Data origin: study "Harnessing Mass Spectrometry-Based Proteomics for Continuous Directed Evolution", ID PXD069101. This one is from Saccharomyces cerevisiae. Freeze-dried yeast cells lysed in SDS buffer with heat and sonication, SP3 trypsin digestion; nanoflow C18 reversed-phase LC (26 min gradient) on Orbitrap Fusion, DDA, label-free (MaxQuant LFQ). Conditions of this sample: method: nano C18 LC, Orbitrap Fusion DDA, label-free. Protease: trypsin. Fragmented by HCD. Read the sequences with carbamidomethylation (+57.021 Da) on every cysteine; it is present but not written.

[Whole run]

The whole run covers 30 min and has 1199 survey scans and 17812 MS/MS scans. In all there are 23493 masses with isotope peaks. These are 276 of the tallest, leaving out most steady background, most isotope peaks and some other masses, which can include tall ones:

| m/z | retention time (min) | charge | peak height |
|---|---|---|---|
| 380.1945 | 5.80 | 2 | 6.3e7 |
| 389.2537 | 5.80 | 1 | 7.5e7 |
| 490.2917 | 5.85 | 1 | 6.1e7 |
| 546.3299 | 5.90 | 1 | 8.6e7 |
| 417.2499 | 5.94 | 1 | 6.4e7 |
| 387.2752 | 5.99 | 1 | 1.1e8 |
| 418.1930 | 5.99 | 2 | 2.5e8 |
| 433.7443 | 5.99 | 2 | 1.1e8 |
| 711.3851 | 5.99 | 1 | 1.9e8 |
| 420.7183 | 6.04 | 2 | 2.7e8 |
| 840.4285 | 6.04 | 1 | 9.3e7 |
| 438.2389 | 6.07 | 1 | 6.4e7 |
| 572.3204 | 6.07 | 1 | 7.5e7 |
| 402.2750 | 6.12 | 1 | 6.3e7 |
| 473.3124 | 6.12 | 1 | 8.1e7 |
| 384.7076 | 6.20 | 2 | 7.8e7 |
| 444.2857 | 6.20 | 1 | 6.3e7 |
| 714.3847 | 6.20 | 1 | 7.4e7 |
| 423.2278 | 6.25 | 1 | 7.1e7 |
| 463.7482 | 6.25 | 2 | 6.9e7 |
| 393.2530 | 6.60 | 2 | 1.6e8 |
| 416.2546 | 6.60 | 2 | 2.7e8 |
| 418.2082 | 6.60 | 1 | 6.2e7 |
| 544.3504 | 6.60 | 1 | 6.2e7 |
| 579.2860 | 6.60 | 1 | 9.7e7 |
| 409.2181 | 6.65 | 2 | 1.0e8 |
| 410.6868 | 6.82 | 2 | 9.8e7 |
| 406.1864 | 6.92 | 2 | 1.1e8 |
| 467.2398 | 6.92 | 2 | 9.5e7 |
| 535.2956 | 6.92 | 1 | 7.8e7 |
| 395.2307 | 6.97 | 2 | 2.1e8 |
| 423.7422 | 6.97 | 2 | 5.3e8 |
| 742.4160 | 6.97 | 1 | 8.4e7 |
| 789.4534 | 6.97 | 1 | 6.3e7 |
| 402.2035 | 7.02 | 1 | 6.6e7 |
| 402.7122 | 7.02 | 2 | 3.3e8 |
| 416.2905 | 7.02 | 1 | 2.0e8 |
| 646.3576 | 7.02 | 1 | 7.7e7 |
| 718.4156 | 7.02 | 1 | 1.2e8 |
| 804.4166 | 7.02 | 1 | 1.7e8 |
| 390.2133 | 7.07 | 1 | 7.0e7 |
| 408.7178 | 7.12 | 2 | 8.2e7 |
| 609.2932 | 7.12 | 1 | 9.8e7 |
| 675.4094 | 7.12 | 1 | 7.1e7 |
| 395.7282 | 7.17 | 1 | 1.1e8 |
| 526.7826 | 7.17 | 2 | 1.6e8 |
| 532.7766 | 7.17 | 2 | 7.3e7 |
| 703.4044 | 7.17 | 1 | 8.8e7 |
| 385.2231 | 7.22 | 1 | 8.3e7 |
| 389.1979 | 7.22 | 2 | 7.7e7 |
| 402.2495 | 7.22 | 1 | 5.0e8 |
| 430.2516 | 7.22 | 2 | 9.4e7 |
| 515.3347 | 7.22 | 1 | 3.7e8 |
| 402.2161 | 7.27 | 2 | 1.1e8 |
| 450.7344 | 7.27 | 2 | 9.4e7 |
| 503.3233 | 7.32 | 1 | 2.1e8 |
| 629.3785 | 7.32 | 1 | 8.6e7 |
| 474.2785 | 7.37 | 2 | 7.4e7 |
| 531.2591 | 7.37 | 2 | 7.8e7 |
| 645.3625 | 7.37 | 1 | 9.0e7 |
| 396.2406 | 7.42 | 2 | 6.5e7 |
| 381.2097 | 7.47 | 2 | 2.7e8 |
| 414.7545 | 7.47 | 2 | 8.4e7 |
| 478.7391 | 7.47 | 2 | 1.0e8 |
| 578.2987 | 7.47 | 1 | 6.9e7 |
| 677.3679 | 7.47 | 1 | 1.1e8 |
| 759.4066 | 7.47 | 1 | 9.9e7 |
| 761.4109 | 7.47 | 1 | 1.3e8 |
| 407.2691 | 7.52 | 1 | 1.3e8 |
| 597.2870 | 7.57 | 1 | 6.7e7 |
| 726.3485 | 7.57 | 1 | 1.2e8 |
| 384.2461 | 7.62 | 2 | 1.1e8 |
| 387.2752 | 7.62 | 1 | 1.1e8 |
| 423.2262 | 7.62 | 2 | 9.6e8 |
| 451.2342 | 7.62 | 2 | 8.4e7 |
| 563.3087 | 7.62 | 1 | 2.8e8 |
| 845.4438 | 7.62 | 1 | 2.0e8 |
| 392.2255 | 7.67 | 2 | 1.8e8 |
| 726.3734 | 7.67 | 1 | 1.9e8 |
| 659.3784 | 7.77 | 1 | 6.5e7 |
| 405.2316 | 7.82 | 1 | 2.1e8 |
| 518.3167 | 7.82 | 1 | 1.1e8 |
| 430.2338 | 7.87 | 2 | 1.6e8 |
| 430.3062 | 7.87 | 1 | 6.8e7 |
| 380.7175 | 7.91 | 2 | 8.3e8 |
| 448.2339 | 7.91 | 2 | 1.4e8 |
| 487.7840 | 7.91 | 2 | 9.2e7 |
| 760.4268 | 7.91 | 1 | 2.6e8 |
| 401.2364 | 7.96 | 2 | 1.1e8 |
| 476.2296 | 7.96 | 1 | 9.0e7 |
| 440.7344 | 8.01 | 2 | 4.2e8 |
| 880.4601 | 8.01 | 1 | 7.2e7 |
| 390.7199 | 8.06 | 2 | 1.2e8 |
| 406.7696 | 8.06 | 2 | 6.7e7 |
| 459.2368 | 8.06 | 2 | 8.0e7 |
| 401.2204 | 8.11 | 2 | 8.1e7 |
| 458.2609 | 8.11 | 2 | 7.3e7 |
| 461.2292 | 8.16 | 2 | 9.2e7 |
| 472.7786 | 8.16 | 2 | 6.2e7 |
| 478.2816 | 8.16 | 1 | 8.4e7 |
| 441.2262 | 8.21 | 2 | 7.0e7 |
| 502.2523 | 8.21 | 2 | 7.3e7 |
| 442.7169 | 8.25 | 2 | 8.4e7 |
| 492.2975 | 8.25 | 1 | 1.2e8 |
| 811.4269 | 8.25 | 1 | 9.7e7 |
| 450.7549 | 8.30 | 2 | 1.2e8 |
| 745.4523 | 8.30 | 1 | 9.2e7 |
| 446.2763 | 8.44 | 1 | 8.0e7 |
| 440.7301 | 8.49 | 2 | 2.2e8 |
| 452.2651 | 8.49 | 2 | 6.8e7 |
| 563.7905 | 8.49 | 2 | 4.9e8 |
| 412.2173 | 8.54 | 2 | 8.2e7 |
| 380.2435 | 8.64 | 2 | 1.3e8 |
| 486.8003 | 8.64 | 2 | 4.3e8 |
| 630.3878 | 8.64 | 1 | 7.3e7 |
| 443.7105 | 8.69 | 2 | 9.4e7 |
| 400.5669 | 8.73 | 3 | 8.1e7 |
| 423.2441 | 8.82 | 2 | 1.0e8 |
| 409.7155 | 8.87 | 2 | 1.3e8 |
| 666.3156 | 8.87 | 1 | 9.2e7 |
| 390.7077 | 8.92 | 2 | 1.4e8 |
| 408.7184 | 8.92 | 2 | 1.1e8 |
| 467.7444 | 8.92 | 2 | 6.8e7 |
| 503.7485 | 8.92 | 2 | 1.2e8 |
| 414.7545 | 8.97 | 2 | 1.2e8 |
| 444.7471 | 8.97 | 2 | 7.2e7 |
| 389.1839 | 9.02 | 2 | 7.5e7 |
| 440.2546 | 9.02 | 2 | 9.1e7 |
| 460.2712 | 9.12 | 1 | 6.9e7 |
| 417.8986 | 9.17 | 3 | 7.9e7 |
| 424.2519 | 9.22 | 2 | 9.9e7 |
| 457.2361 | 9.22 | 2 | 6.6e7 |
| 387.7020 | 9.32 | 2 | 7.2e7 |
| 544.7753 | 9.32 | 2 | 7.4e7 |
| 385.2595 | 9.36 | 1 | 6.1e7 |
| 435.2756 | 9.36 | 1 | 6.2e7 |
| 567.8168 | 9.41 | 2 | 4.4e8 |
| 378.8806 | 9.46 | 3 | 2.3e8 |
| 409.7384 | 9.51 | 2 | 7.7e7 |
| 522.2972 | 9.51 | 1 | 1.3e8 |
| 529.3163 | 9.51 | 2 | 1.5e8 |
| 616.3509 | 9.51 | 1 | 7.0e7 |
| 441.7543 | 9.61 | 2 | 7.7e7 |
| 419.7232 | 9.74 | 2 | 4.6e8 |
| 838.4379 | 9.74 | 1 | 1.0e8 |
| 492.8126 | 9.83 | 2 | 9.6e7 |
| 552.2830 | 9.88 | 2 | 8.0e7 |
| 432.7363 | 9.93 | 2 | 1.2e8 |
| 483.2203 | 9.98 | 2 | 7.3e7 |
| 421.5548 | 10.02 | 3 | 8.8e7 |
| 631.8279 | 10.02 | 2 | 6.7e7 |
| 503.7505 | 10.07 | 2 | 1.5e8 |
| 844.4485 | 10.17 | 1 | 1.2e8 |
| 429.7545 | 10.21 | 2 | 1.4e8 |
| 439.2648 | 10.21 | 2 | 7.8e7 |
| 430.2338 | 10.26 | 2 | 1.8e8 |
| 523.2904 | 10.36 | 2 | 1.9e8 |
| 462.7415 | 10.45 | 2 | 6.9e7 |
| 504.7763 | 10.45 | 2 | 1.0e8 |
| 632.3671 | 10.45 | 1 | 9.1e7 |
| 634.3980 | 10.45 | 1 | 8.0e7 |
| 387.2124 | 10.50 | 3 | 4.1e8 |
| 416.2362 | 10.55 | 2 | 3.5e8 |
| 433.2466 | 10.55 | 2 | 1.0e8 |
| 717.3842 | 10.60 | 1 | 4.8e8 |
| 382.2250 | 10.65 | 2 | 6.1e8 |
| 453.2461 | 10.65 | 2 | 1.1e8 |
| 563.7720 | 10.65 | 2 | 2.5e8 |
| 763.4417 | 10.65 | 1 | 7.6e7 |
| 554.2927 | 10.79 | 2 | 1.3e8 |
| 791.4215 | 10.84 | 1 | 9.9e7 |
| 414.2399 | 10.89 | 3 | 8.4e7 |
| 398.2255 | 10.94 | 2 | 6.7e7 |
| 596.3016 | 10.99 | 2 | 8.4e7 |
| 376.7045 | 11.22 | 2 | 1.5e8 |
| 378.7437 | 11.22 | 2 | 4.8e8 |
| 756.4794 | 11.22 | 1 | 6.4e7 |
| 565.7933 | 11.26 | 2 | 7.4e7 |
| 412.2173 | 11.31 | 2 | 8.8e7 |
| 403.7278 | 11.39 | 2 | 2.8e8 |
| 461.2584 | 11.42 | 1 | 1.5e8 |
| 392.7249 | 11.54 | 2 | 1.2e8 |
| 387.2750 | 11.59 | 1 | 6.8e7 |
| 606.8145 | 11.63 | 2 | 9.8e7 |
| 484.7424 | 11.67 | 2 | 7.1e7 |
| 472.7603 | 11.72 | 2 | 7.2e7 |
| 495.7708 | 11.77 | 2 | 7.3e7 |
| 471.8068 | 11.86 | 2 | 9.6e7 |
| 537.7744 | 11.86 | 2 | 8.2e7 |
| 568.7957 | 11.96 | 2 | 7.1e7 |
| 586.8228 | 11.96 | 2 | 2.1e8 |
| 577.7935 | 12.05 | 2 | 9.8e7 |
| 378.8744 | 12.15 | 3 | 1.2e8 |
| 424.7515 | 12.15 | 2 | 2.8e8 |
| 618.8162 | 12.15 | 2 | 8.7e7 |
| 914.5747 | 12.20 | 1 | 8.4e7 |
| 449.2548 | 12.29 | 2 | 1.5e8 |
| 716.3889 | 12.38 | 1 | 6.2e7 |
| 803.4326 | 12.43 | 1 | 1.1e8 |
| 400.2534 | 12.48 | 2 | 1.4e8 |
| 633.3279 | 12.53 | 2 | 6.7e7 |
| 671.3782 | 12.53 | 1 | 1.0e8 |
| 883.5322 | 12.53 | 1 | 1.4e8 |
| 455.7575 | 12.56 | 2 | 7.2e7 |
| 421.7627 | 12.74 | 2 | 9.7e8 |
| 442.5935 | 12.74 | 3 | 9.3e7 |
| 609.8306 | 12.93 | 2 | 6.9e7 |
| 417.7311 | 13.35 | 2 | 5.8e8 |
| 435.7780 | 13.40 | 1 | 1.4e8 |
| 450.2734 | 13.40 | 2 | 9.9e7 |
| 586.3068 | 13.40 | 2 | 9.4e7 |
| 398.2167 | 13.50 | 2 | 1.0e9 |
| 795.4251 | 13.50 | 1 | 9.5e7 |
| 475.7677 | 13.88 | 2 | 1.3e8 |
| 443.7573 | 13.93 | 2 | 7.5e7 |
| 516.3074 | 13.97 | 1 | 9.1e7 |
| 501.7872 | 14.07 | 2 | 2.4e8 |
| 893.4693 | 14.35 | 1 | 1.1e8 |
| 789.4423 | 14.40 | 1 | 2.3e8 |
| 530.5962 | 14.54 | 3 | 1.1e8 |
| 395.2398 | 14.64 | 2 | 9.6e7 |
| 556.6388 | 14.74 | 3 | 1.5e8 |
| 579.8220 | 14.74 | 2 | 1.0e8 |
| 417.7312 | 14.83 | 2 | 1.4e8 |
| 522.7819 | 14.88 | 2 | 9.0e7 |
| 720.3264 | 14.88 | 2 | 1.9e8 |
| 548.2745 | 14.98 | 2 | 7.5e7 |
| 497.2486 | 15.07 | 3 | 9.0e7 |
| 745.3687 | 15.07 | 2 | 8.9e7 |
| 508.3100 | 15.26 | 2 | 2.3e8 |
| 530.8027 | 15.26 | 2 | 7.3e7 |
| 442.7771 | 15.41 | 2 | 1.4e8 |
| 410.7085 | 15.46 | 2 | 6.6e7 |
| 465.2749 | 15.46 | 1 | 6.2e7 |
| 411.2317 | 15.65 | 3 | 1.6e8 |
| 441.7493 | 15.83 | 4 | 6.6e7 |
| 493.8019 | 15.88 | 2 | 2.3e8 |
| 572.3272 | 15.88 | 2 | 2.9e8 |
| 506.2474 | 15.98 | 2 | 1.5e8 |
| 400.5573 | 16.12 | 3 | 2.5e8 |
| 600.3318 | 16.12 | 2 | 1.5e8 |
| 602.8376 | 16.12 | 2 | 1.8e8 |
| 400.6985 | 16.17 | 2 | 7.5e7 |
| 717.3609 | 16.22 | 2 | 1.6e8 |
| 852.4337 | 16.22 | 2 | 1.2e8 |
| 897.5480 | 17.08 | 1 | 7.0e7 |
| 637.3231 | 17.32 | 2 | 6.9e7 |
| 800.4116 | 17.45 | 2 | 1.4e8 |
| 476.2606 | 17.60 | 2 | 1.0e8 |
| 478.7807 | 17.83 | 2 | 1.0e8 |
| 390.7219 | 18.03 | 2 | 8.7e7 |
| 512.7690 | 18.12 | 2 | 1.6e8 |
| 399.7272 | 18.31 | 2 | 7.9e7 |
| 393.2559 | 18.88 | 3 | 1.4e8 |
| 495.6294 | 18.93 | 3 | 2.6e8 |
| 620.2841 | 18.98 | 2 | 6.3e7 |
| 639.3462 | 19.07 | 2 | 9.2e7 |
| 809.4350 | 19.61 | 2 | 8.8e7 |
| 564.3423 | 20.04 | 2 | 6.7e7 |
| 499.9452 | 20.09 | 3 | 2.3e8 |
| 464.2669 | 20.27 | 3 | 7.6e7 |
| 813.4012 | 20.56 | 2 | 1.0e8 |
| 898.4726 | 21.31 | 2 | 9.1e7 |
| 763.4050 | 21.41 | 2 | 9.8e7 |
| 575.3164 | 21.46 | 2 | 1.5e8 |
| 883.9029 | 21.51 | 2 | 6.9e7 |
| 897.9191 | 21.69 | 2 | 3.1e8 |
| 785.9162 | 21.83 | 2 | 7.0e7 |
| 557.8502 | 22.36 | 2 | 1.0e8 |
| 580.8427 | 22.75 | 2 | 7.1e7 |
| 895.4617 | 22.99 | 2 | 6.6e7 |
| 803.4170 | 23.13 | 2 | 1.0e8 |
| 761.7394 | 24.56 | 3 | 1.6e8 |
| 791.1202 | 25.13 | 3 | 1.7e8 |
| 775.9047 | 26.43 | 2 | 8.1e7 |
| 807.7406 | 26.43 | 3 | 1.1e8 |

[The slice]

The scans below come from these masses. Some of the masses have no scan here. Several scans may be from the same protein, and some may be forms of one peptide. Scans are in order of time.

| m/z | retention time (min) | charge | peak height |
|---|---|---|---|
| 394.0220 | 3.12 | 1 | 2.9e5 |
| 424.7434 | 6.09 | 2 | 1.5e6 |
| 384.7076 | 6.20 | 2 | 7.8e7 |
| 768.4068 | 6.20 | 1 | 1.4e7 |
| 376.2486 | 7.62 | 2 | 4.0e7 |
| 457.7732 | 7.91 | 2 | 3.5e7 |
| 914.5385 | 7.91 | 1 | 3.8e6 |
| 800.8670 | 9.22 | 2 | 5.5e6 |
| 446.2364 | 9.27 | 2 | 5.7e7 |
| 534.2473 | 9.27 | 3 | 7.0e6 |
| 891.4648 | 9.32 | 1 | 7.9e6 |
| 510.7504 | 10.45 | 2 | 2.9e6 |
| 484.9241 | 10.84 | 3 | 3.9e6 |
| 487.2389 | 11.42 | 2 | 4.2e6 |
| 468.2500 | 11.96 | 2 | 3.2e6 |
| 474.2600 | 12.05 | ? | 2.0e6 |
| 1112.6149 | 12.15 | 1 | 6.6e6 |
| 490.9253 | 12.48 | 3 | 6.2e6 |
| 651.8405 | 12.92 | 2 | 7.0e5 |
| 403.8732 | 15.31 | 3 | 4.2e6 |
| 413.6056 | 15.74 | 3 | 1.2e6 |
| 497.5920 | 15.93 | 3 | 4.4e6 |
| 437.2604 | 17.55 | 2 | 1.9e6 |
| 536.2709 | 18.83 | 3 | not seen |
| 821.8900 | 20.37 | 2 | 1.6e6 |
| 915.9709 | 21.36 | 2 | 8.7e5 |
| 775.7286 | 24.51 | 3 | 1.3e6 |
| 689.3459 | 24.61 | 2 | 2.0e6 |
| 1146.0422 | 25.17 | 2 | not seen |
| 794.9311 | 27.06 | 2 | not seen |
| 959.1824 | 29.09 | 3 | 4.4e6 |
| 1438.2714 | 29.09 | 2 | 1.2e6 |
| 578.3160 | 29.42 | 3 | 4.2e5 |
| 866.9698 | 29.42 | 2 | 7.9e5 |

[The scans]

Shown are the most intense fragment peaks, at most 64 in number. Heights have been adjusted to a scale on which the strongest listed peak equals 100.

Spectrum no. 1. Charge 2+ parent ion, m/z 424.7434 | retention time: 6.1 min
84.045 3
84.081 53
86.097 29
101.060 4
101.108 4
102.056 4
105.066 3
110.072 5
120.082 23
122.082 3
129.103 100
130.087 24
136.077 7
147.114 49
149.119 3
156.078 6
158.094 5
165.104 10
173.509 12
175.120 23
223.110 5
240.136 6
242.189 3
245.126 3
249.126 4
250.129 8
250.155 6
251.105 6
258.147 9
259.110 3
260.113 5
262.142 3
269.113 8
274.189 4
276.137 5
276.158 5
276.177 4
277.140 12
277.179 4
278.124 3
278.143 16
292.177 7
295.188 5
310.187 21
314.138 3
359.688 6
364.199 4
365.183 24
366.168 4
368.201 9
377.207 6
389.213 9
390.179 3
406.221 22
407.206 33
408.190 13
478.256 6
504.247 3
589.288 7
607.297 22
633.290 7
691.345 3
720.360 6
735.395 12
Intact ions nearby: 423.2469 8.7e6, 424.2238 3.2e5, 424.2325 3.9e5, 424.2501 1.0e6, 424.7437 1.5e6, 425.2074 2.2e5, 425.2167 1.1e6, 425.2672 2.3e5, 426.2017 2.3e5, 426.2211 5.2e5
Annotation:
* 147.114 = y1
* 276.158 = y2
* 377.207 = y3
* 478.256 = y4
* 607.297 = y5
* 735.395 = y6
* 368.201 = y6++
* 242.189 = b2
* 129.103 = y1-H2O
* 130.087 = y1-NH3
* 258.147 = y2-H2O
* 589.288 = y5-H2O
* 359.688 = y6-NH3++
* 84.045 = imm E-H2O
* 84.081 = imm K-NH3
* 86.097 = imm L/I
* 101.108 = imm K
* 102.056 = imm E
Rank 1: LKETTEK
Match confidence: 99%
Source protein: Tropomyosin-1 (TPM1, P17536)

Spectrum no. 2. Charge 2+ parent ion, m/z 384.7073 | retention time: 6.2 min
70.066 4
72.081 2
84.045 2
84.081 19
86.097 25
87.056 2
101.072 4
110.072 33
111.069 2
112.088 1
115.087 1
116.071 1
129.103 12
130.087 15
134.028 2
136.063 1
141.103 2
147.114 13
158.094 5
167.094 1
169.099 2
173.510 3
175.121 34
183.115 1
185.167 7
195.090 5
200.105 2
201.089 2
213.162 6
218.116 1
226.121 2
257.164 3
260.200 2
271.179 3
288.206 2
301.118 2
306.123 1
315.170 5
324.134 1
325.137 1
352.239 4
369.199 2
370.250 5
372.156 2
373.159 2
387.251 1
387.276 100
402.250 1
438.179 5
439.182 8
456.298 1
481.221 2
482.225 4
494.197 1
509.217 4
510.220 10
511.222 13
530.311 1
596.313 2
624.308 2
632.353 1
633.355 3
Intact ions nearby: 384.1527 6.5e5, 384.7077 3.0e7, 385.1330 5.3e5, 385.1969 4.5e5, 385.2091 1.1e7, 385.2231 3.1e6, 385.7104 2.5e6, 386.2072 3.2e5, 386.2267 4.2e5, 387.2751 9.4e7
Annotation:
* 147.114 = y1
* 260.200 = y2
* 195.090 = b2
* 324.134 = b3
* 438.179 = b4
* 509.217 = b5
* 129.103 = y1-H2O
* 130.087 = y1-NH3
* 306.123 = b3-H2O
* 167.094 = a2
* 481.221 = a5
* 301.118 = internal GEN
* 372.156 = internal GENA
* 84.045 = imm E-H2O
* 84.081 = imm K-NH3
* 86.097 = imm L/I
* 87.056 = imm N
* 110.072 = imm H
Rank 1: HGENALK
Match confidence: 98%
Source protein: Homocysteine/cysteine synthase (MET17, P06106)

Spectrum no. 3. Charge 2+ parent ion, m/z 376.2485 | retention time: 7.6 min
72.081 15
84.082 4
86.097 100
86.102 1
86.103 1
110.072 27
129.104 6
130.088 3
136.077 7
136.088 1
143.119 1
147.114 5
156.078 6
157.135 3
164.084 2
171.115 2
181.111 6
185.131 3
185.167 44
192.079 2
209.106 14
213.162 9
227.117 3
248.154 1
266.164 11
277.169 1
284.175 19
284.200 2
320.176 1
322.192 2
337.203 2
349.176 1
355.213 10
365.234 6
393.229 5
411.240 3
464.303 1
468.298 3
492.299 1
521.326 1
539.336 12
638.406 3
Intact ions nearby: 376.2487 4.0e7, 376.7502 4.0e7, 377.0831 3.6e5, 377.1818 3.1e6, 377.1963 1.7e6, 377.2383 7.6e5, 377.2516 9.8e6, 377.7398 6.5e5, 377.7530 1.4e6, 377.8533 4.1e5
Annotation:
* 147.114 = y1
* 284.175 = y2
* 355.213 = y3
* 468.298 = y4
* 539.336 = y5
* 638.406 = y6
* 213.162 = b2
* 284.200 = b3
* 129.104 = y1-H2O
* 130.088 = y1-NH3
* 266.164 = y2-H2O
* 337.203 = y3-H2O
* 185.167 = a2
* 143.119 = internal VA-CO
* 157.135 = internal AI-CO
* 171.115 = internal VA
* 181.111 = internal AH-CO
* 185.131 = internal AI
* 209.106 = internal AH
* 322.192 = internal IAH
* 393.229 = internal AIAH
* 72.081 = imm V
* 84.082 = imm K-NH3
* 86.097 = imm L/I
* 110.072 = imm H
Rank 1: IVAIAHK
Match confidence: 99%
Source protein: Homocysteine/cysteine synthase (MET17, P06106)

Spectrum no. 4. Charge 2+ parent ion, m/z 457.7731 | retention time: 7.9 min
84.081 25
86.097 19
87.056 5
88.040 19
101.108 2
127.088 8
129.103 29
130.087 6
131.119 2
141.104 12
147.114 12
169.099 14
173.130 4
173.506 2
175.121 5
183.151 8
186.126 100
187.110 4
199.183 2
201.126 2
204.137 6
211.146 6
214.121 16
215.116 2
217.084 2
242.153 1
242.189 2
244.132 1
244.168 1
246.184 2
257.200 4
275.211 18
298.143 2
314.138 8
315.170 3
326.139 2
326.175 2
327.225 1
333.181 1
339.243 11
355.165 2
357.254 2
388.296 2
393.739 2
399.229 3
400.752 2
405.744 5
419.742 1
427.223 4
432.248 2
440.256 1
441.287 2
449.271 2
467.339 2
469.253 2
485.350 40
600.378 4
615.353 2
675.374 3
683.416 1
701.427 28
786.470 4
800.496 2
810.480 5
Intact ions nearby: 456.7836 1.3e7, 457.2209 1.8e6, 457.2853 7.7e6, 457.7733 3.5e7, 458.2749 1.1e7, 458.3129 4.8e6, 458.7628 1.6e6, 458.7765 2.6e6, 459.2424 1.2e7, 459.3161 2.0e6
Annotation:
* 147.114 = y1
* 275.211 = y2
* 388.296 = y3
* 485.350 = y4
* 600.378 = y5
* 701.427 = y6
* 800.496 = y7
* 400.752 = y7++
* 214.121 = b2
* 315.170 = b3
* 129.103 = y1-H2O
* 130.087 = y1-NH3
* 257.200 = y2-H2O
* 467.339 = y4-H2O
* 683.416 = y6-H2O
* 298.143 = b3-NH3
* 87.056 = a1
* 186.126 = a2
* 173.130 = internal VT-CO
* 183.151 = internal PI-CO
* 201.126 = internal VT
* 211.146 = internal PI
* 217.084 = internal TD
* 242.189 = internal IK
* 314.138 = internal TDP
* 326.175 = internal DPI
* 339.243 = internal PIK
* 427.223 = internal TDPI
* 84.081 = imm K-NH3
* 86.097 = imm L/I
* 88.040 = imm D
* 101.108 = imm K
Rank 1: NVTDPIKK
Match confidence: 99%
Source protein: 3-isopropylmalate dehydratase (LEU1, P07264)

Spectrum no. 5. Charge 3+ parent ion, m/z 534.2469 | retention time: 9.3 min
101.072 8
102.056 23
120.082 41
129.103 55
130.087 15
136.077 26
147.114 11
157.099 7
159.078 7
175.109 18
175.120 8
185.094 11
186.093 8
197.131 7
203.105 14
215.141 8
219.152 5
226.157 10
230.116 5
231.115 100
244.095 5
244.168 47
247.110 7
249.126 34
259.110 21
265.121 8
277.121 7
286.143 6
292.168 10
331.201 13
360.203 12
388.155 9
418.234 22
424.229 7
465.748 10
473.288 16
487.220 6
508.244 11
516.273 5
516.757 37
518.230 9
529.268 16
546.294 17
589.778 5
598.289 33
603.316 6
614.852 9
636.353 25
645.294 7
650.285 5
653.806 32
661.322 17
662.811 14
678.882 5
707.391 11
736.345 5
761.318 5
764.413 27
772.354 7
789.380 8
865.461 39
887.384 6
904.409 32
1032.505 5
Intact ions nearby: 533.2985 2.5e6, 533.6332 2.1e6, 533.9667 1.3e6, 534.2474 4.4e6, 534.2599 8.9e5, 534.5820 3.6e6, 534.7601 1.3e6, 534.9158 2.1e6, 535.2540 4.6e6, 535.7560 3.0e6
Annotation:
* 147.114 = y1
* 244.168 = y2
* 331.201 = y3
* 418.234 = y4
* 546.294 = y5
* 661.322 = y6
* 789.380 = y7
* 904.409 = y8
* 1032.505 = y9
* 516.757 = y9++
* 598.289 = y10++
* 662.811 = y11++
* 736.345 = y12++
* 277.121 = b2
* 129.103 = y1-H2O
* 130.087 = y1-NH3
* 226.157 = y2-H2O
* 157.099 = y3-H2O++
* 529.268 = y5-NH3
* 772.354 = y7-NH3
* 887.384 = y8-NH3
* 508.244 = y9-NH3++
* 589.778 = y10-NH3++
* 653.806 = y11-H2O++
* 259.110 = b2-H2O
* 388.155 = b3-H2O
* 102.056 = a1
* 249.126 = a2
* 185.094 = internal SP
* 244.095 = internal DQ
* 292.168 = internal YK
* 487.220 = internal KDQD
* 101.072 = imm Q
* 120.082 = imm F
* 136.077 = imm Y
Rank 1: EFEYKDQDQSSPK
Match confidence: 99%
Source protein: 3-isopropylmalate dehydratase (LEU1, P07264)
Probably mixed in: TTTGAYIANR (2+), giving y1 175.120, b2 203.105, y3 360.203, y4 473.288, y5 636.353, y6 707.391, y7 764.413, y8 865.461

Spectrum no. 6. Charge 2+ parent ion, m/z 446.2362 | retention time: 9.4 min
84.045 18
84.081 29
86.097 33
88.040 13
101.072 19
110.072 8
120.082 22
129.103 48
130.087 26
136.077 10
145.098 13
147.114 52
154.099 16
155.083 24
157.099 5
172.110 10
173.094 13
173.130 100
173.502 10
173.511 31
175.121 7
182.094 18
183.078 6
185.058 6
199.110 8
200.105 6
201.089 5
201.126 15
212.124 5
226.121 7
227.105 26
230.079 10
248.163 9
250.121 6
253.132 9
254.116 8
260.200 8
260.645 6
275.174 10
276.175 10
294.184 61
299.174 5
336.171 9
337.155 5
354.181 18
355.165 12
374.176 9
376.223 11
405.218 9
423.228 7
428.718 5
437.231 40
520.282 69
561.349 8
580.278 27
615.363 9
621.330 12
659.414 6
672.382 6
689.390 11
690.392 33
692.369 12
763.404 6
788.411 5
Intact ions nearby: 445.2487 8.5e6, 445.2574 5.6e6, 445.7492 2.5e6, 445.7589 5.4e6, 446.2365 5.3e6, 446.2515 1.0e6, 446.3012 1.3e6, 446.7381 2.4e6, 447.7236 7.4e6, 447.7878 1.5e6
Annotation:
* 147.114 = y1
* 294.184 = y2
* 423.228 = y3
* 520.282 = y4
* 260.645 = y4++
* 621.330 = y5
* 692.369 = y6
* 763.404 = y7
* 200.105 = b2
* 129.103 = y1-H2O
* 130.087 = y1-NH3
* 276.175 = y2-H2O
* 405.218 = y3-H2O
* 182.094 = b2-H2O
* 183.078 = b2-NH3
* 253.132 = b3-H2O
* 254.116 = b3-NH3
* 354.181 = b4-H2O
* 355.165 = b4-NH3
* 580.278 = b6-H2O
* 101.072 = a1
* 172.110 = a2
* 437.231 = precursor-H2O++
* 145.098 = internal AT-CO
* 155.083 = internal AT-H2O
* 173.094 = internal AT
* 199.110 = internal TP
* 227.105 = internal PE
* 374.176 = internal PEF
* 84.045 = imm E-H2O
* 84.081 = imm K-NH3
* 120.082 = imm F
Rank 1: QAATPEFK
Match confidence: 99%
Source protein: Serine hydroxymethyltransferase, cytosolic (SHM2, P37291)

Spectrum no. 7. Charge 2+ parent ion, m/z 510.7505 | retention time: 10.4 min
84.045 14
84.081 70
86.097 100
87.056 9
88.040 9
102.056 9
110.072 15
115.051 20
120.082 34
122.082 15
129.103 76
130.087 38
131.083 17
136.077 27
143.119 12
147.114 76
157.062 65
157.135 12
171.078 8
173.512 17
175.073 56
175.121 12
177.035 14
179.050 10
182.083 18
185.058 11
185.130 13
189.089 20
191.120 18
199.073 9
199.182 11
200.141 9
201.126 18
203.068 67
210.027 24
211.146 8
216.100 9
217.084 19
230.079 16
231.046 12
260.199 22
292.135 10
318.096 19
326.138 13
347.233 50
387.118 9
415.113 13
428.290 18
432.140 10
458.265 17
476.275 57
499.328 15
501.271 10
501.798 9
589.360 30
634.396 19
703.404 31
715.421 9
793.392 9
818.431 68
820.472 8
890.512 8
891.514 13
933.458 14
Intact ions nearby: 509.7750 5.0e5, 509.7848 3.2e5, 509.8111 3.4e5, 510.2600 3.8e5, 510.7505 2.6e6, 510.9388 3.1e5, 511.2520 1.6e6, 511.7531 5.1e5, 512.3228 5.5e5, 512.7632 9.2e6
Annotation:
* 147.114 = y1
* 260.199 = y2
* 347.233 = y3
* 476.275 = y4
* 589.360 = y5
* 703.404 = y6
* 818.431 = y7
* 933.458 = y8
* 203.068 = b2
* 318.096 = b3
* 432.140 = b4
* 129.103 = y1-H2O
* 130.087 = y1-NH3
* 458.265 = y4-H2O
* 185.058 = b2-H2O
* 415.113 = b4-NH3
* 175.073 = a2
* 189.089 = internal ES-CO
* 199.073 = internal ES-H2O
* 201.126 = internal SI
* 217.084 = internal ES
* 230.079 = internal DN
* 84.045 = imm E-H2O
* 84.081 = imm K-NH3
* 86.097 = imm L/I
* 87.056 = imm N
* 88.040 = imm D
* 102.056 = imm E
Rank 1: SDDNIESIK
Match confidence: 99%
Source protein: Uridylate kinase (URA6, P15700)

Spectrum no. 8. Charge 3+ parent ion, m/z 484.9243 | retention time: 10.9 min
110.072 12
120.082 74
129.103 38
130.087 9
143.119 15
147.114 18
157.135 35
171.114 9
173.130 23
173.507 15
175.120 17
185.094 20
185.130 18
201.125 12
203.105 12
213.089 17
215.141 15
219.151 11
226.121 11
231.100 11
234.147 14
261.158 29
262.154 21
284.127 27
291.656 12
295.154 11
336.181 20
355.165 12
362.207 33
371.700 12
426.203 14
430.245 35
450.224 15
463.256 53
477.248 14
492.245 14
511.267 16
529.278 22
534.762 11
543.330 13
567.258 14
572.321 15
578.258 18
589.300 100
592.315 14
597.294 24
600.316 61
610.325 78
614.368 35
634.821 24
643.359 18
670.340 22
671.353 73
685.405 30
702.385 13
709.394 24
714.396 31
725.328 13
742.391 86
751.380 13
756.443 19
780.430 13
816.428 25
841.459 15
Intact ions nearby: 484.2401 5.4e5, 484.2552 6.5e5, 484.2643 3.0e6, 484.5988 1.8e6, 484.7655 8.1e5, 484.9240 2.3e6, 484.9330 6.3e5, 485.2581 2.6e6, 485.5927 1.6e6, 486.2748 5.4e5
Annotation:
* 175.120 = y1
* 262.154 = y2
* 492.245 = y4
* 589.300 = y5
* 295.154 = y5++
* 702.385 = y6
* 816.428 = y7
* 477.248 = y8++
* 534.762 = y9++
* 634.821 = y11++
* 670.340 = y12++
* 185.130 = b2
* 751.380 = b7
* 157.135 = a2
* 110.072 = imm H
Rank 1: LATVDHNIPTESR
Match confidence: 99%
Source protein: 3-isopropylmalate dehydratase (LEU1, P07264)

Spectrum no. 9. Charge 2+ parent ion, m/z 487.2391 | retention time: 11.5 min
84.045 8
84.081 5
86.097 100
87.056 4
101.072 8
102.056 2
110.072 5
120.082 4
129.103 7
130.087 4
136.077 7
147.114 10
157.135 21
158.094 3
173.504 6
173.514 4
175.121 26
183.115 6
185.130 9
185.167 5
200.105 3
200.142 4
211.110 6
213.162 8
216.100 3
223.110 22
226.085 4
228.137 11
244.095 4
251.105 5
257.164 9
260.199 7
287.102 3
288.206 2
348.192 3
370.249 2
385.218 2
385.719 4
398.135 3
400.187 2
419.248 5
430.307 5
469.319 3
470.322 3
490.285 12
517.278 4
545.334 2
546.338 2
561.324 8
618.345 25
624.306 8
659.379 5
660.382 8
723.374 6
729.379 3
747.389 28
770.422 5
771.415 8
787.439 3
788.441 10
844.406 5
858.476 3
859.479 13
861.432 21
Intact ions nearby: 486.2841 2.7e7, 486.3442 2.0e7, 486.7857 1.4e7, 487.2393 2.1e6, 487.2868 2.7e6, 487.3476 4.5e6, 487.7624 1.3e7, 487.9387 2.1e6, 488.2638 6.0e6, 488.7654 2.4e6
Annotation:
* 147.114 = y1
* 348.192 = y3
* 624.306 = y5
* 723.374 = y6
* 251.105 = b2
* 129.103 = y1-H2O
* 130.087 = y1-NH3
* 223.110 = a2
* 84.045 = imm E-H2O
* 84.081 = imm K-NH3
* 87.056 = imm N
* 102.056 = imm E
* 120.082 = imm F
* 136.077 = imm Y
Rank 1: SYVFENSK
Match confidence: 60%
Alternative assignments: another sequence or form (prob. 40%)
Source protein: Homocysteine/cysteine synthase (MET17, P06106), if the peptide is right

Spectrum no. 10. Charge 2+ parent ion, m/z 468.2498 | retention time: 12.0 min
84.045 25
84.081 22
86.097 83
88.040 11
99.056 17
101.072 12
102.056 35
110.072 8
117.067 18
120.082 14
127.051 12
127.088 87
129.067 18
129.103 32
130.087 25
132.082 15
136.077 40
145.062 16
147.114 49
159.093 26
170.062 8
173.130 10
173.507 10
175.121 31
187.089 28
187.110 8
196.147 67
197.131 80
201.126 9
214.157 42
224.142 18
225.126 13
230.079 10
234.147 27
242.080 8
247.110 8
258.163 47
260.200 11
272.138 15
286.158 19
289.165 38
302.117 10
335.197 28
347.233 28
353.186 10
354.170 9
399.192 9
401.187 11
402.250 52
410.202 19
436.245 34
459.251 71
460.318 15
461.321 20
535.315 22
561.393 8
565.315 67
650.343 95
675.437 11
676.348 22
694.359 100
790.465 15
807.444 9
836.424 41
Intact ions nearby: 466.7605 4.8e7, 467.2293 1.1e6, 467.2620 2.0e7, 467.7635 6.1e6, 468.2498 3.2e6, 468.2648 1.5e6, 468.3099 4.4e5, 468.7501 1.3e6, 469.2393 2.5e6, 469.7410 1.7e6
Annotation:
* 147.114 = y1
* 234.147 = y2
* 335.197 = y3
* 436.245 = y4
* 535.315 = y5
* 650.343 = y6
* 836.424 = y7
* 286.158 = b2
* 401.187 = b3
* 129.103 = y1-H2O
* 130.087 = y1-NH3
* 410.202 = y7-NH3++
* 258.163 = a2
* 84.081 = imm K-NH3
* 88.040 = imm D
* 159.093 = imm W
Rank 1: VWDVTTSK
Match confidence: 99%
Source protein: Actin-interacting protein 1 (AIP1, P46680)

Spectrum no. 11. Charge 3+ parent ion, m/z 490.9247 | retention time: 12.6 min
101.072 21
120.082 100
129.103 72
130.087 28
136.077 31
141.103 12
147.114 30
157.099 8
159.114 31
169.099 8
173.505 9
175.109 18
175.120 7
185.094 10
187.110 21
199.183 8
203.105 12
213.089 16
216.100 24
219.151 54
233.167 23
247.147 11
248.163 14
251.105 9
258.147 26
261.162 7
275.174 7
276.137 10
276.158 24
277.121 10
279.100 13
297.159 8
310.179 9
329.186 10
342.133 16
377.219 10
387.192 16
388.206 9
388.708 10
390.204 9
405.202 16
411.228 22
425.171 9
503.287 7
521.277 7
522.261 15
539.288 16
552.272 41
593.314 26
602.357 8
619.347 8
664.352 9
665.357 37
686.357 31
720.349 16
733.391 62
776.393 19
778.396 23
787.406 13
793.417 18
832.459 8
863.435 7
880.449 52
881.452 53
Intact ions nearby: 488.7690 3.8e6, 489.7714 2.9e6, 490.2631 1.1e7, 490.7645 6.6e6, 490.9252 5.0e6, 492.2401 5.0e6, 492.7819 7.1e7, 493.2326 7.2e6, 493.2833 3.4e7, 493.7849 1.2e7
Annotation:
* 147.114 = y1
* 248.163 = y2
* 411.228 = y3
* 539.288 = y4
* 686.357 = y5
* 787.406 = y6
* 129.103 = y1-H2O
* 130.087 = y1-NH3
* 521.277 = y4-H2O
* 522.261 = y4-NH3
* 342.133 = internal PDE
* 101.072 = imm Q
* 120.082 = imm F
* 136.077 = imm Y
Rank 1: IKPDETTFQYTK
Match confidence: 99%
Source protein: 3-isopropylmalate dehydratase (LEU1, P07264)

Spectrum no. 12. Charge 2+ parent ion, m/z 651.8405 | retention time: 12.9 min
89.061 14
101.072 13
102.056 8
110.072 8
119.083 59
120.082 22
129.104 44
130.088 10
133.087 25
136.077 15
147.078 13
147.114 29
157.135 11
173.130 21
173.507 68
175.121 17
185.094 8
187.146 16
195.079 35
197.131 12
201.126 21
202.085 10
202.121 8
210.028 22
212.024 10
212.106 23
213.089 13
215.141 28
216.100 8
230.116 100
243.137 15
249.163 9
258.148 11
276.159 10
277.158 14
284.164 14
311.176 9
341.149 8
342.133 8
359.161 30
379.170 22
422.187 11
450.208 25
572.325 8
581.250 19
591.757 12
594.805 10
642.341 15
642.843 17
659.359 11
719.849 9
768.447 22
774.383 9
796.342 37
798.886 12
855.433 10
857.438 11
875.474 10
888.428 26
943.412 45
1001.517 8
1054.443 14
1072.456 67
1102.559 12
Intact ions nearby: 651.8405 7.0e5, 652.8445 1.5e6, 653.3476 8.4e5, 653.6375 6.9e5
Annotation:
* 175.121 = y1
* 659.359 = y6
* 774.383 = y7
* 888.428 = y8
* 1001.517 = y9
* 1102.559 = y10
* 201.126 = b2
* 284.164 = b3-H2O
* 173.130 = a2
* 642.843 = precursor-H2O++
* 101.072 = imm Q
* 102.056 = imm E
Rank 1: ISTLNDAVEQGR
Match confidence: 90%
Source protein: Heat shock protein STI1 (STI1, P15705)

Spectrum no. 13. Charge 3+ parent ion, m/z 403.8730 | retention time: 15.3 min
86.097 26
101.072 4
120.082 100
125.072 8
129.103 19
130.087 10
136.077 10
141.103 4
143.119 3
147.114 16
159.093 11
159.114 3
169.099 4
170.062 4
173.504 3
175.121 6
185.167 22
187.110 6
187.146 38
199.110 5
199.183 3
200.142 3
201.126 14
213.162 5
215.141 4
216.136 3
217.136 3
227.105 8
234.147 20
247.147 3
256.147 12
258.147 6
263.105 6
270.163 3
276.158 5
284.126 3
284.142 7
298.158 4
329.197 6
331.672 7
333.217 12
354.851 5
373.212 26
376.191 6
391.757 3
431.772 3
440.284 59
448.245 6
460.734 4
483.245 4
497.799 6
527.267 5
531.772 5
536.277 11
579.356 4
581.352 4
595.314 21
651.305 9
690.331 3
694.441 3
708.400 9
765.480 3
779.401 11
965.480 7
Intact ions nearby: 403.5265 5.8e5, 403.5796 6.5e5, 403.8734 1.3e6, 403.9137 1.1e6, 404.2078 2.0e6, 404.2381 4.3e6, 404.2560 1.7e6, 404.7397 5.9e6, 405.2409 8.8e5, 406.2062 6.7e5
Annotation:
* 147.114 = y1
* 276.158 = y2
* 373.212 = y3
* 187.110 = y3++
* 536.277 = y4
* 651.305 = y5
* 779.401 = y6
* 965.480 = y7
* 483.245 = y7++
* 531.772 = y8++
* 354.851 = y8+++
* 129.103 = y1-H2O
* 130.087 = y1-NH3
* 258.147 = y2-H2O
* 217.136 = a2
* 527.267 = internal PWKD
* 690.331 = internal PWKDY
* 120.082 = imm F
* 136.077 = imm Y
* 159.093 = imm W
Rank 1: FPWKDYPEK
Match confidence: 99%
Source protein: Homocysteine/cysteine synthase (MET17, P06106)
Probably mixed in: VLFDVSK (2+), giving b2 213.162, y2 234.147, y3 333.217, y4 448.245, y5 595.314, y6 708.400

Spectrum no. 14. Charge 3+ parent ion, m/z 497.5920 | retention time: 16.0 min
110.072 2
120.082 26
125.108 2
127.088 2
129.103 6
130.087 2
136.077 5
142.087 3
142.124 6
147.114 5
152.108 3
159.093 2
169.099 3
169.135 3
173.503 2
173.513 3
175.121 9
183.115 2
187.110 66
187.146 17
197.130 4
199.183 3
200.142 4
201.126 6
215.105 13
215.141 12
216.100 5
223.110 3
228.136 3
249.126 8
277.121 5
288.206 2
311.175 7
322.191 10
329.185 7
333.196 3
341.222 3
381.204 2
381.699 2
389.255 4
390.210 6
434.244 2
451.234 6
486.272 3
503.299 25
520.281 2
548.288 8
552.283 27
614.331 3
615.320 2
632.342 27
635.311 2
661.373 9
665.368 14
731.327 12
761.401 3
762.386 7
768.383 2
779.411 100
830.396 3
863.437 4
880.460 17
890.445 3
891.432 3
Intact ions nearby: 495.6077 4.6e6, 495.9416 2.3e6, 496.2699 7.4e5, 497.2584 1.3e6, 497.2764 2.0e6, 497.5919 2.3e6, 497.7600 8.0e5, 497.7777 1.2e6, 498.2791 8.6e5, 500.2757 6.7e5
Annotation:
* 147.114 = y1
* 333.196 = y2
* 434.244 = y3
* 548.288 = y4
* 661.373 = y5
* 731.327 = b7
* 830.396 = b8
* 129.103 = y1-H2O
* 130.087 = y1-NH3
* 159.093 = imm W
Rank 1: KVDEGSDVLNTWK
Match confidence: 90%
Source protein: Serine hydroxymethyltransferase, cytosolic (SHM2, P37291)

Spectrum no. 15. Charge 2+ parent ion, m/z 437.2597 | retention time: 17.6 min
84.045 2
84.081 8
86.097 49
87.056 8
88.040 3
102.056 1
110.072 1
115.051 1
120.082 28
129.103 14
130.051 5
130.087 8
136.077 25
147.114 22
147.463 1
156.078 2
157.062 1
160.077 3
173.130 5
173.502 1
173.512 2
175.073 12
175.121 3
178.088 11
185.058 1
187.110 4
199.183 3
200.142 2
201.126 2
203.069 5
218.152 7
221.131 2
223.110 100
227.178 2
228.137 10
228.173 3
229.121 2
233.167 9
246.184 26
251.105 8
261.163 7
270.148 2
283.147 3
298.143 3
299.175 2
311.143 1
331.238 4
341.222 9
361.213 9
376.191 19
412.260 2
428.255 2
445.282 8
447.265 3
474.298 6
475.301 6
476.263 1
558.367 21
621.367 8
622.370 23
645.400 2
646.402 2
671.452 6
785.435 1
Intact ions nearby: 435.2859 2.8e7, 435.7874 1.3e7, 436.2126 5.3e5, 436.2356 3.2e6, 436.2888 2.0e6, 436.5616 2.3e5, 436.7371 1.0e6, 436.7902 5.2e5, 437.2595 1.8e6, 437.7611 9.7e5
Annotation:
* 147.114 = y1
* 218.152 = y2
* 331.238 = y3
* 445.282 = y4
* 558.367 = y5
* 671.452 = y6
* 203.069 = b2
* 129.103 = y1-H2O
* 130.087 = y1-NH3
* 200.142 = y2-H2O
* 201.126 = y2-NH3
* 185.058 = b2-H2O
* 298.143 = b3-H2O
* 88.040 = a1
* 175.073 = a2
* 428.255 = precursor-H2O++
* 299.175 = internal NLA
* 341.222 = internal ILN
* 412.260 = internal LNLA
* 84.081 = imm K-NH3
* 86.097 = imm L/I
* 87.056 = imm N
Rank 1: DSILNLAK
Match confidence: 99%
Source protein: Branched-chain-amino-acid aminotransferase, cytosolic (BAT2, P47176)

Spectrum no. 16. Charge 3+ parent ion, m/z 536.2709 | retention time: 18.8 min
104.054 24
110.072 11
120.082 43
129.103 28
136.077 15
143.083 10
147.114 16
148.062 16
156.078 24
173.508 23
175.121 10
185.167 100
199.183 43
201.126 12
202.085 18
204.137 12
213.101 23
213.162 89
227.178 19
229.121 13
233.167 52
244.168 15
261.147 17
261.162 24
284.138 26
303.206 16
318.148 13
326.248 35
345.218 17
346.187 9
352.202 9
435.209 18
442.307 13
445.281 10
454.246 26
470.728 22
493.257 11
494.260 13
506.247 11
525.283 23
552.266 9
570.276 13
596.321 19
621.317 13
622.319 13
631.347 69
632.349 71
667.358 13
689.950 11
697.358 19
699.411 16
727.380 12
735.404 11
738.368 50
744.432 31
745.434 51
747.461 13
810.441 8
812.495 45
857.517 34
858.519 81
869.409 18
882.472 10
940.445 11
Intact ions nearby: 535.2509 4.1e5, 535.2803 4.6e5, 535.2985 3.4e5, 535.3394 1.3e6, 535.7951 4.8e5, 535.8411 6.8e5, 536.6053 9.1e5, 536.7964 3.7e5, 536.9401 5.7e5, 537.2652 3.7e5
Annotation:
* 156.078 = y1
* 213.101 = y2
* 284.138 = y3
* 454.246 = y5
* 525.283 = y6
* 596.321 = y7
* 667.358 = y8
* 352.202 = b3
* 570.276 = b5
* 738.368 = b7
* 869.409 = b8
* 435.209 = b8++
* 940.445 = b9
* 470.728 = b9++
* 506.247 = b10++
* 552.266 = b5-H2O
* 104.054 = imm M
* 110.072 = imm H
Rank 1: THLMSPAMAAAAGIAGH
Match confidence: 99%
Source protein: 3-isopropylmalate dehydratase (LEU1, P07264)

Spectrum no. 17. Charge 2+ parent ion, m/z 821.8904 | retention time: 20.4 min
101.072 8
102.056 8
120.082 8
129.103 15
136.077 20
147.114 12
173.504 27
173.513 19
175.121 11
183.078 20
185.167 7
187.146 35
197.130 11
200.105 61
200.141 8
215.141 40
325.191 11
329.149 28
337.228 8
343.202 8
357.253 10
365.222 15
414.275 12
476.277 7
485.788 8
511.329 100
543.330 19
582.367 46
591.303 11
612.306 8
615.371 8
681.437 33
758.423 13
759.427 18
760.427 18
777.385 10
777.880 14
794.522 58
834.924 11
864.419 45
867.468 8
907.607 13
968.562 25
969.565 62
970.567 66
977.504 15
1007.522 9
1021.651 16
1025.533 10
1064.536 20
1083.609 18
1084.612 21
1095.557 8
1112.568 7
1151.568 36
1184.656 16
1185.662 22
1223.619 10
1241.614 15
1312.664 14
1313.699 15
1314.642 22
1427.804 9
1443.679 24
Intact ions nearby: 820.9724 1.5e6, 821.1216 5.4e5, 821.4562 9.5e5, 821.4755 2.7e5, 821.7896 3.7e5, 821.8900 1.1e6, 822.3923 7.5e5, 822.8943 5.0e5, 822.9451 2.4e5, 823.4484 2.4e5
Annotation:
* 147.114 = y1
* 476.277 = y4
* 591.303 = y5
* 777.385 = y6
* 864.419 = y7
* 977.504 = y8
* 1064.536 = y9
* 1151.568 = y10
* 1314.642 = y11
* 1443.679 = y12
* 200.105 = b2
* 329.149 = b3
* 129.103 = y1-H2O
* 183.078 = b2-NH3
* 101.072 = imm Q
* 102.056 = imm E
* 136.077 = imm Y
Rank 1: AQEYSSISWDDTLK
Match confidence: 99%
Source protein: Actin-interacting protein 1 (AIP1, P46680)

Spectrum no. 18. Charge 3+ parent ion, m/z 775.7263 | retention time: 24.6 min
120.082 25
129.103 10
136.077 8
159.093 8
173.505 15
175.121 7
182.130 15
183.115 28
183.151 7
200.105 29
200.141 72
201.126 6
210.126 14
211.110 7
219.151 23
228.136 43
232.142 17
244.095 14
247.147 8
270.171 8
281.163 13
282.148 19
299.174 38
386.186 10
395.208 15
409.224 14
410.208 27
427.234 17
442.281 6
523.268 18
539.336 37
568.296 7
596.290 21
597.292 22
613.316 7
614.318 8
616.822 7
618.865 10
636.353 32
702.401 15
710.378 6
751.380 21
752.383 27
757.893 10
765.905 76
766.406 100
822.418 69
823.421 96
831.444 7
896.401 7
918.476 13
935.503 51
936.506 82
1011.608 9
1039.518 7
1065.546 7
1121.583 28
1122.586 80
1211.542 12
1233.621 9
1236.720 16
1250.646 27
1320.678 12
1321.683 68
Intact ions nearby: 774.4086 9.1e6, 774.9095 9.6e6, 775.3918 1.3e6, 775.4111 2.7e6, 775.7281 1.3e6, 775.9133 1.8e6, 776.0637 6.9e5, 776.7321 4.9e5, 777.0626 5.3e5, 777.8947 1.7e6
Annotation: none made
Rank 1: none found

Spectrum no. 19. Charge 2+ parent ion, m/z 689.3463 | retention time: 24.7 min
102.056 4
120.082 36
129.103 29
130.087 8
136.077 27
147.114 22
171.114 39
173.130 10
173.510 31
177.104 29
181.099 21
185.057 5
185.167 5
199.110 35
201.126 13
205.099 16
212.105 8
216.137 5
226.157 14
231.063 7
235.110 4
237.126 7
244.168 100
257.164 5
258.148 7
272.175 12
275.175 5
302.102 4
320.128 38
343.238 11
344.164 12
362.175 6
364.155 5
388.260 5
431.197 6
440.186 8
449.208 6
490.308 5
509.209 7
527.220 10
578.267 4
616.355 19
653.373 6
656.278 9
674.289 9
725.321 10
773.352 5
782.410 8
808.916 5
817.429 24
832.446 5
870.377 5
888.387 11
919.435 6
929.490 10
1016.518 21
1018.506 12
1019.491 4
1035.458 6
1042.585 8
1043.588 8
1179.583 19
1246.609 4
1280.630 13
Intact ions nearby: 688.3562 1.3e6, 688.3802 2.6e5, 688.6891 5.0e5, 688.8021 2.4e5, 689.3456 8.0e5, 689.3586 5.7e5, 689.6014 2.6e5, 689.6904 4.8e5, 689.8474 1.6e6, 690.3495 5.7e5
Annotation:
* 147.114 = y1
* 244.168 = y2
* 343.238 = y3
* 490.308 = y4
* 653.373 = y5
* 782.410 = y6
* 929.490 = y7
* 1016.518 = y8
* 1179.583 = y9
* 1280.630 = y10
* 199.110 = b2
* 362.175 = b3
* 449.208 = b4
* 725.321 = b6
* 888.387 = b7
* 1035.458 = b8
* 129.103 = y1-H2O
* 130.087 = y1-NH3
* 226.157 = y2-H2O
* 181.099 = b2-H2O
* 344.164 = b3-H2O
* 431.197 = b4-H2O
* 578.267 = b5-H2O
* 870.377 = b7-H2O
* 171.114 = a2
* 235.110 = internal SF
* 364.155 = internal SFE
* 440.186 = internal FEY
* 527.220 = internal YSFE
* 102.056 = imm E
* 120.082 = imm F
* 136.077 = imm Y
Rank 1: PTYSFEYFVPK
Match confidence: 99%
Source protein: Methylenetetrahydrofolate reductase 2 (MET13, P53128)

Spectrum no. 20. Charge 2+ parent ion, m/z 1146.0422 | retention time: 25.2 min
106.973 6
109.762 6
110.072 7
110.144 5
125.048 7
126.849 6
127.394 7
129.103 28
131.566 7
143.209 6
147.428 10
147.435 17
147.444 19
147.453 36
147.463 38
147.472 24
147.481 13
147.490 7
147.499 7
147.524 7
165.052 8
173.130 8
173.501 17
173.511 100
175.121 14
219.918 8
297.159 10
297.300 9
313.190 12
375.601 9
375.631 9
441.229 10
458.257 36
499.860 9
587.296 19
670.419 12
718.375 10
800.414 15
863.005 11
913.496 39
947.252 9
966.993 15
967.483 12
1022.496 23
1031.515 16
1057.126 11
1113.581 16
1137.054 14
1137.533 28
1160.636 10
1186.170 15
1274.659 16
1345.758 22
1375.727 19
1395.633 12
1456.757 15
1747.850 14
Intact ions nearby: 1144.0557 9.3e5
Annotation:
* 175.121 = y1
* 458.257 = y3
* 587.296 = y4
* 800.414 = y6
* 913.496 = y7
* 1274.659 = y10
* 1375.727 = y11
* 1747.850 = y14
* 966.993 = y16++
* 441.229 = y3-NH3
* 1022.496 = y17-NH3++
* 1137.054 = precursor-H2O++
* 1137.533 = precursor-NH3++
Rank 1: DDQGKDQETDFVLNVEPWR
Match confidence: 99%
Source protein: 3-isopropylmalate dehydratase (LEU1, P07264)

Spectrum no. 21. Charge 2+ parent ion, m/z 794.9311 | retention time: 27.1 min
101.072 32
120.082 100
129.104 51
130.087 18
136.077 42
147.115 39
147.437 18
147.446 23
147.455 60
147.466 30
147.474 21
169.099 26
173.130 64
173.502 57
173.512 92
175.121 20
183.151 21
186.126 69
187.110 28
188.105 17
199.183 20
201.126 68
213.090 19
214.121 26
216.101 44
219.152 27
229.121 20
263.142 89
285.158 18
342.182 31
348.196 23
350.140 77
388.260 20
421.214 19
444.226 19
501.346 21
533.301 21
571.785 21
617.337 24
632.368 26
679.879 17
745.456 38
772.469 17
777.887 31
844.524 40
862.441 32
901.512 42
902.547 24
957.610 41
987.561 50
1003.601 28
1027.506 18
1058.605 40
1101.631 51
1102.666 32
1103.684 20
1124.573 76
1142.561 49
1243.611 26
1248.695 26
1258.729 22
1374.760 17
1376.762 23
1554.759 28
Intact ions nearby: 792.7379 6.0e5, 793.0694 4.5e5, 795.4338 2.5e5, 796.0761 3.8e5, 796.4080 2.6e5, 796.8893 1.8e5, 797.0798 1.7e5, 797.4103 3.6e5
Annotation:
* 147.115 = y1
* 533.301 = y5
* 632.368 = y6
* 745.456 = y7
* 844.524 = y8
* 957.610 = y9
* 1258.729 = y12
* 216.101 = b2
* 129.104 = y1-H2O
* 130.087 = y1-NH3
* 201.126 = y2-NH3
* 188.105 = a2
Rank 1: NTDDSVLVLVDLSAK
Match confidence: 99%
Source protein: Phosphoribosylformylglycinamidine synthase (ADE6, P38972)

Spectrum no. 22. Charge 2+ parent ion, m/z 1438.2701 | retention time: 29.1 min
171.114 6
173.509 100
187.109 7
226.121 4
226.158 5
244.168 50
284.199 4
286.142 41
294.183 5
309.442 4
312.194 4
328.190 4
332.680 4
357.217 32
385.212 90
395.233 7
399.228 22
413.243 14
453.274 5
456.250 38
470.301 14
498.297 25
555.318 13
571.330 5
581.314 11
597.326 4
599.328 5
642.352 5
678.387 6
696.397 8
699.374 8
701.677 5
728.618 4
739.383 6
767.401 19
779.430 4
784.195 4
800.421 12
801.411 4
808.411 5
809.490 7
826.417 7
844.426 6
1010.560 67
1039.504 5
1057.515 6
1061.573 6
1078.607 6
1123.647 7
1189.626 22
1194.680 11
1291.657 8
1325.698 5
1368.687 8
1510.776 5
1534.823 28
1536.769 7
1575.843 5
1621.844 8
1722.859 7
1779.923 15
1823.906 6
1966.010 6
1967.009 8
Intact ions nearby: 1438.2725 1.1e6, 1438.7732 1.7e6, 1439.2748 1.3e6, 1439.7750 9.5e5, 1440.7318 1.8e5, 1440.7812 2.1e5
Annotation:
* 244.168 = y2
* 456.250 = y4
* 555.318 = y5
* 642.352 = y6
* 699.374 = y7
* 800.421 = y8
* 1010.560 = y10
* 1123.647 = y11
* 1194.680 = y12
* 1534.823 = y15
* 1621.844 = y16
* 1779.923 = y18
* 1966.010 = y19
* 1189.626 = y23++
* 171.114 = b2
* 286.142 = b3
* 385.212 = b4
* 498.297 = b5
* 696.397 = b7
* 809.490 = b8
* 226.158 = y2-H2O
* 678.387 = b7-H2O
* 1078.607 = b10-H2O
* 357.217 = a4
* 470.301 = a5
* 187.109 = internal SV
* 226.121 = internal PQ
* 294.183 = internal IPT-H2O
* 312.194 = internal IPT
* 328.190 = internal DVI
* 413.243 = internal PTIT
* 599.328 = internal PTITW
* 1967.009 = y19 isotope
Rank 1: AVDVIPTITWGTSPQDALPITGSVPDPK
Match confidence: 99%
Source protein: 3-isopropylmalate dehydratase (LEU1, P07264)

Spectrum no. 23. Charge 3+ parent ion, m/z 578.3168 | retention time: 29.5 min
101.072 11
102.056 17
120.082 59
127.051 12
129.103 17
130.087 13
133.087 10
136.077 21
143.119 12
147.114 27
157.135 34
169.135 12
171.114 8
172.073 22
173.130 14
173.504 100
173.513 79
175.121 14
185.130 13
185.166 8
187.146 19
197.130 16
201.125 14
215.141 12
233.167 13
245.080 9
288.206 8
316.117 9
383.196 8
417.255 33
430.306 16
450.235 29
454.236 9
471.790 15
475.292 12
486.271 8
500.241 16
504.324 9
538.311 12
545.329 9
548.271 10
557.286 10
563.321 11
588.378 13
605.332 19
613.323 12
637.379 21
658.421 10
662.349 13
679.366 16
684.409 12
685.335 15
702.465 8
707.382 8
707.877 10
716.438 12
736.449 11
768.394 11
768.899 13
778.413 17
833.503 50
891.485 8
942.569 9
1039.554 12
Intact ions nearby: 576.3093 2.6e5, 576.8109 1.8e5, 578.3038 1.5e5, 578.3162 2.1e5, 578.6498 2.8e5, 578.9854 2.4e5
Annotation:
* 147.114 = y1
* 538.311 = y4
* 637.379 = y5
* 736.449 = y6
* 833.503 = y7
* 417.255 = y7++
* 185.130 = b2
* 500.241 = b5
* 613.323 = b6
* 129.103 = y1-H2O
* 130.087 = y1-NH3
* 157.135 = a2
* 316.117 = internal EDA
* 102.056 = imm E
* 120.082 = imm F
Rank 1: AIEDAIESAPVVLFMK
Match confidence: 99%
Source protein: Monothiol glutaredoxin-5, mitochondrial (GRX5, Q02784)

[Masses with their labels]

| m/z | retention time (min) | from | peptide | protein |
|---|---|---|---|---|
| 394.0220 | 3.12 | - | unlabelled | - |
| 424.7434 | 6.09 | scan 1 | LKETTEK | TPM1 |
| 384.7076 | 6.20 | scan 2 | HGENALK | MET17 |
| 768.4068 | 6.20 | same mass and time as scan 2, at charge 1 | HGENALK | MET17 |
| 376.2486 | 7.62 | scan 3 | IVAIAHK | MET17 |
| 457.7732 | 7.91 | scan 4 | NVTDPIKK | LEU1 |
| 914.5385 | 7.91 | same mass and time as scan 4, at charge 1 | NVTDPIKK | LEU1 |
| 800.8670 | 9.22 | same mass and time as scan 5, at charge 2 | EFEYKDQDQSSPK | LEU1 |
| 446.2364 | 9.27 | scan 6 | QAATPEFK | SHM2 |
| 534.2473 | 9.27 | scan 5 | EFEYKDQDQSSPK | LEU1 |
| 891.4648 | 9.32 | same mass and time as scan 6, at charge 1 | QAATPEFK | SHM2 |
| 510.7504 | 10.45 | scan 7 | SDDNIESIK | URA6 |
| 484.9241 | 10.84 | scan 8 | LATVDHNIPTESR | LEU1 |
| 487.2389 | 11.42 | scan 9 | SYVFENSK (uncertain) | MET17, if the peptide is right |
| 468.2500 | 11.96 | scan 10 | VWDVTTSK | AIP1 |
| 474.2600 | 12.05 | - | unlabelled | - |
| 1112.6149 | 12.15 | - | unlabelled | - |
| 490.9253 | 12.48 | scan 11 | IKPDETTFQYTK | LEU1 |
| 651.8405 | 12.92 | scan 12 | ISTLNDAVEQGR | STI1 |
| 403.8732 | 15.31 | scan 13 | FPWKDYPEK | MET17 |
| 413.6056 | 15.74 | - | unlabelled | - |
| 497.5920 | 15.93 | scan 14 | KVDEGSDVLNTWK | SHM2 |
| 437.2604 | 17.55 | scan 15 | DSILNLAK | BAT2 |
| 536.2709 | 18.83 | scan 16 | THLMSPAMAAAAGIAGH | LEU1 |
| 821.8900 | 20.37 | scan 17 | AQEYSSISWDDTLK | AIP1 |
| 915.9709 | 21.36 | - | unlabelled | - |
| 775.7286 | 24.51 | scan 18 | unlabelled | - |
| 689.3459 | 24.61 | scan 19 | PTYSFEYFVPK | MET13 |
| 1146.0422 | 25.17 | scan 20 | DDQGKDQETDFVLNVEPWR | LEU1 |
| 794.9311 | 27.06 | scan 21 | NTDDSVLVLVDLSAK | ADE6 |
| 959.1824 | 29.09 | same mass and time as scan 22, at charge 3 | AVDVIPTITWGTSPQDALPITGSVPDPK | LEU1 |
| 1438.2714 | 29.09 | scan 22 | AVDVIPTITWGTSPQDALPITGSVPDPK | LEU1 |
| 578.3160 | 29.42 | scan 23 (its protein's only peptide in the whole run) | AIEDAIESAPVVLFMK | GRX5 (rests on one peptide) |
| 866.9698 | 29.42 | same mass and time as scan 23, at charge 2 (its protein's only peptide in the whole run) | AIEDAIESAPVVLFMK | GRX5 (rests on one peptide) |

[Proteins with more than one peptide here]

- Scans 2, 3 and 13: 3 peptides of Homocysteine/cysteine synthase (MET17, P06106). These scans cover residues 169-175, 228-236 and 299-305 of its 444 residues. Scan 9 may belong here too.
- Scans 4, 5, 8, 11, 16, 20 and 22: 7 peptides of 3-isopropylmalate dehydratase (LEU1, P07264). These scans cover residues 65-77, 246-257, 294-329, 456-472, 478-490 and 595-613 of its 779 residues.
- Scans 6 and 14: 2 peptides of Serine hydroxymethyltransferase, cytosolic (SHM2, P37291). These scans cover residues 309-316 and 443-455 of its 469 residues.
- Scans 10 and 17: 2 peptides of Actin-interacting protein 1 (AIP1, P46680). These scans cover residues 278-285 and 383-396 of its 615 residues.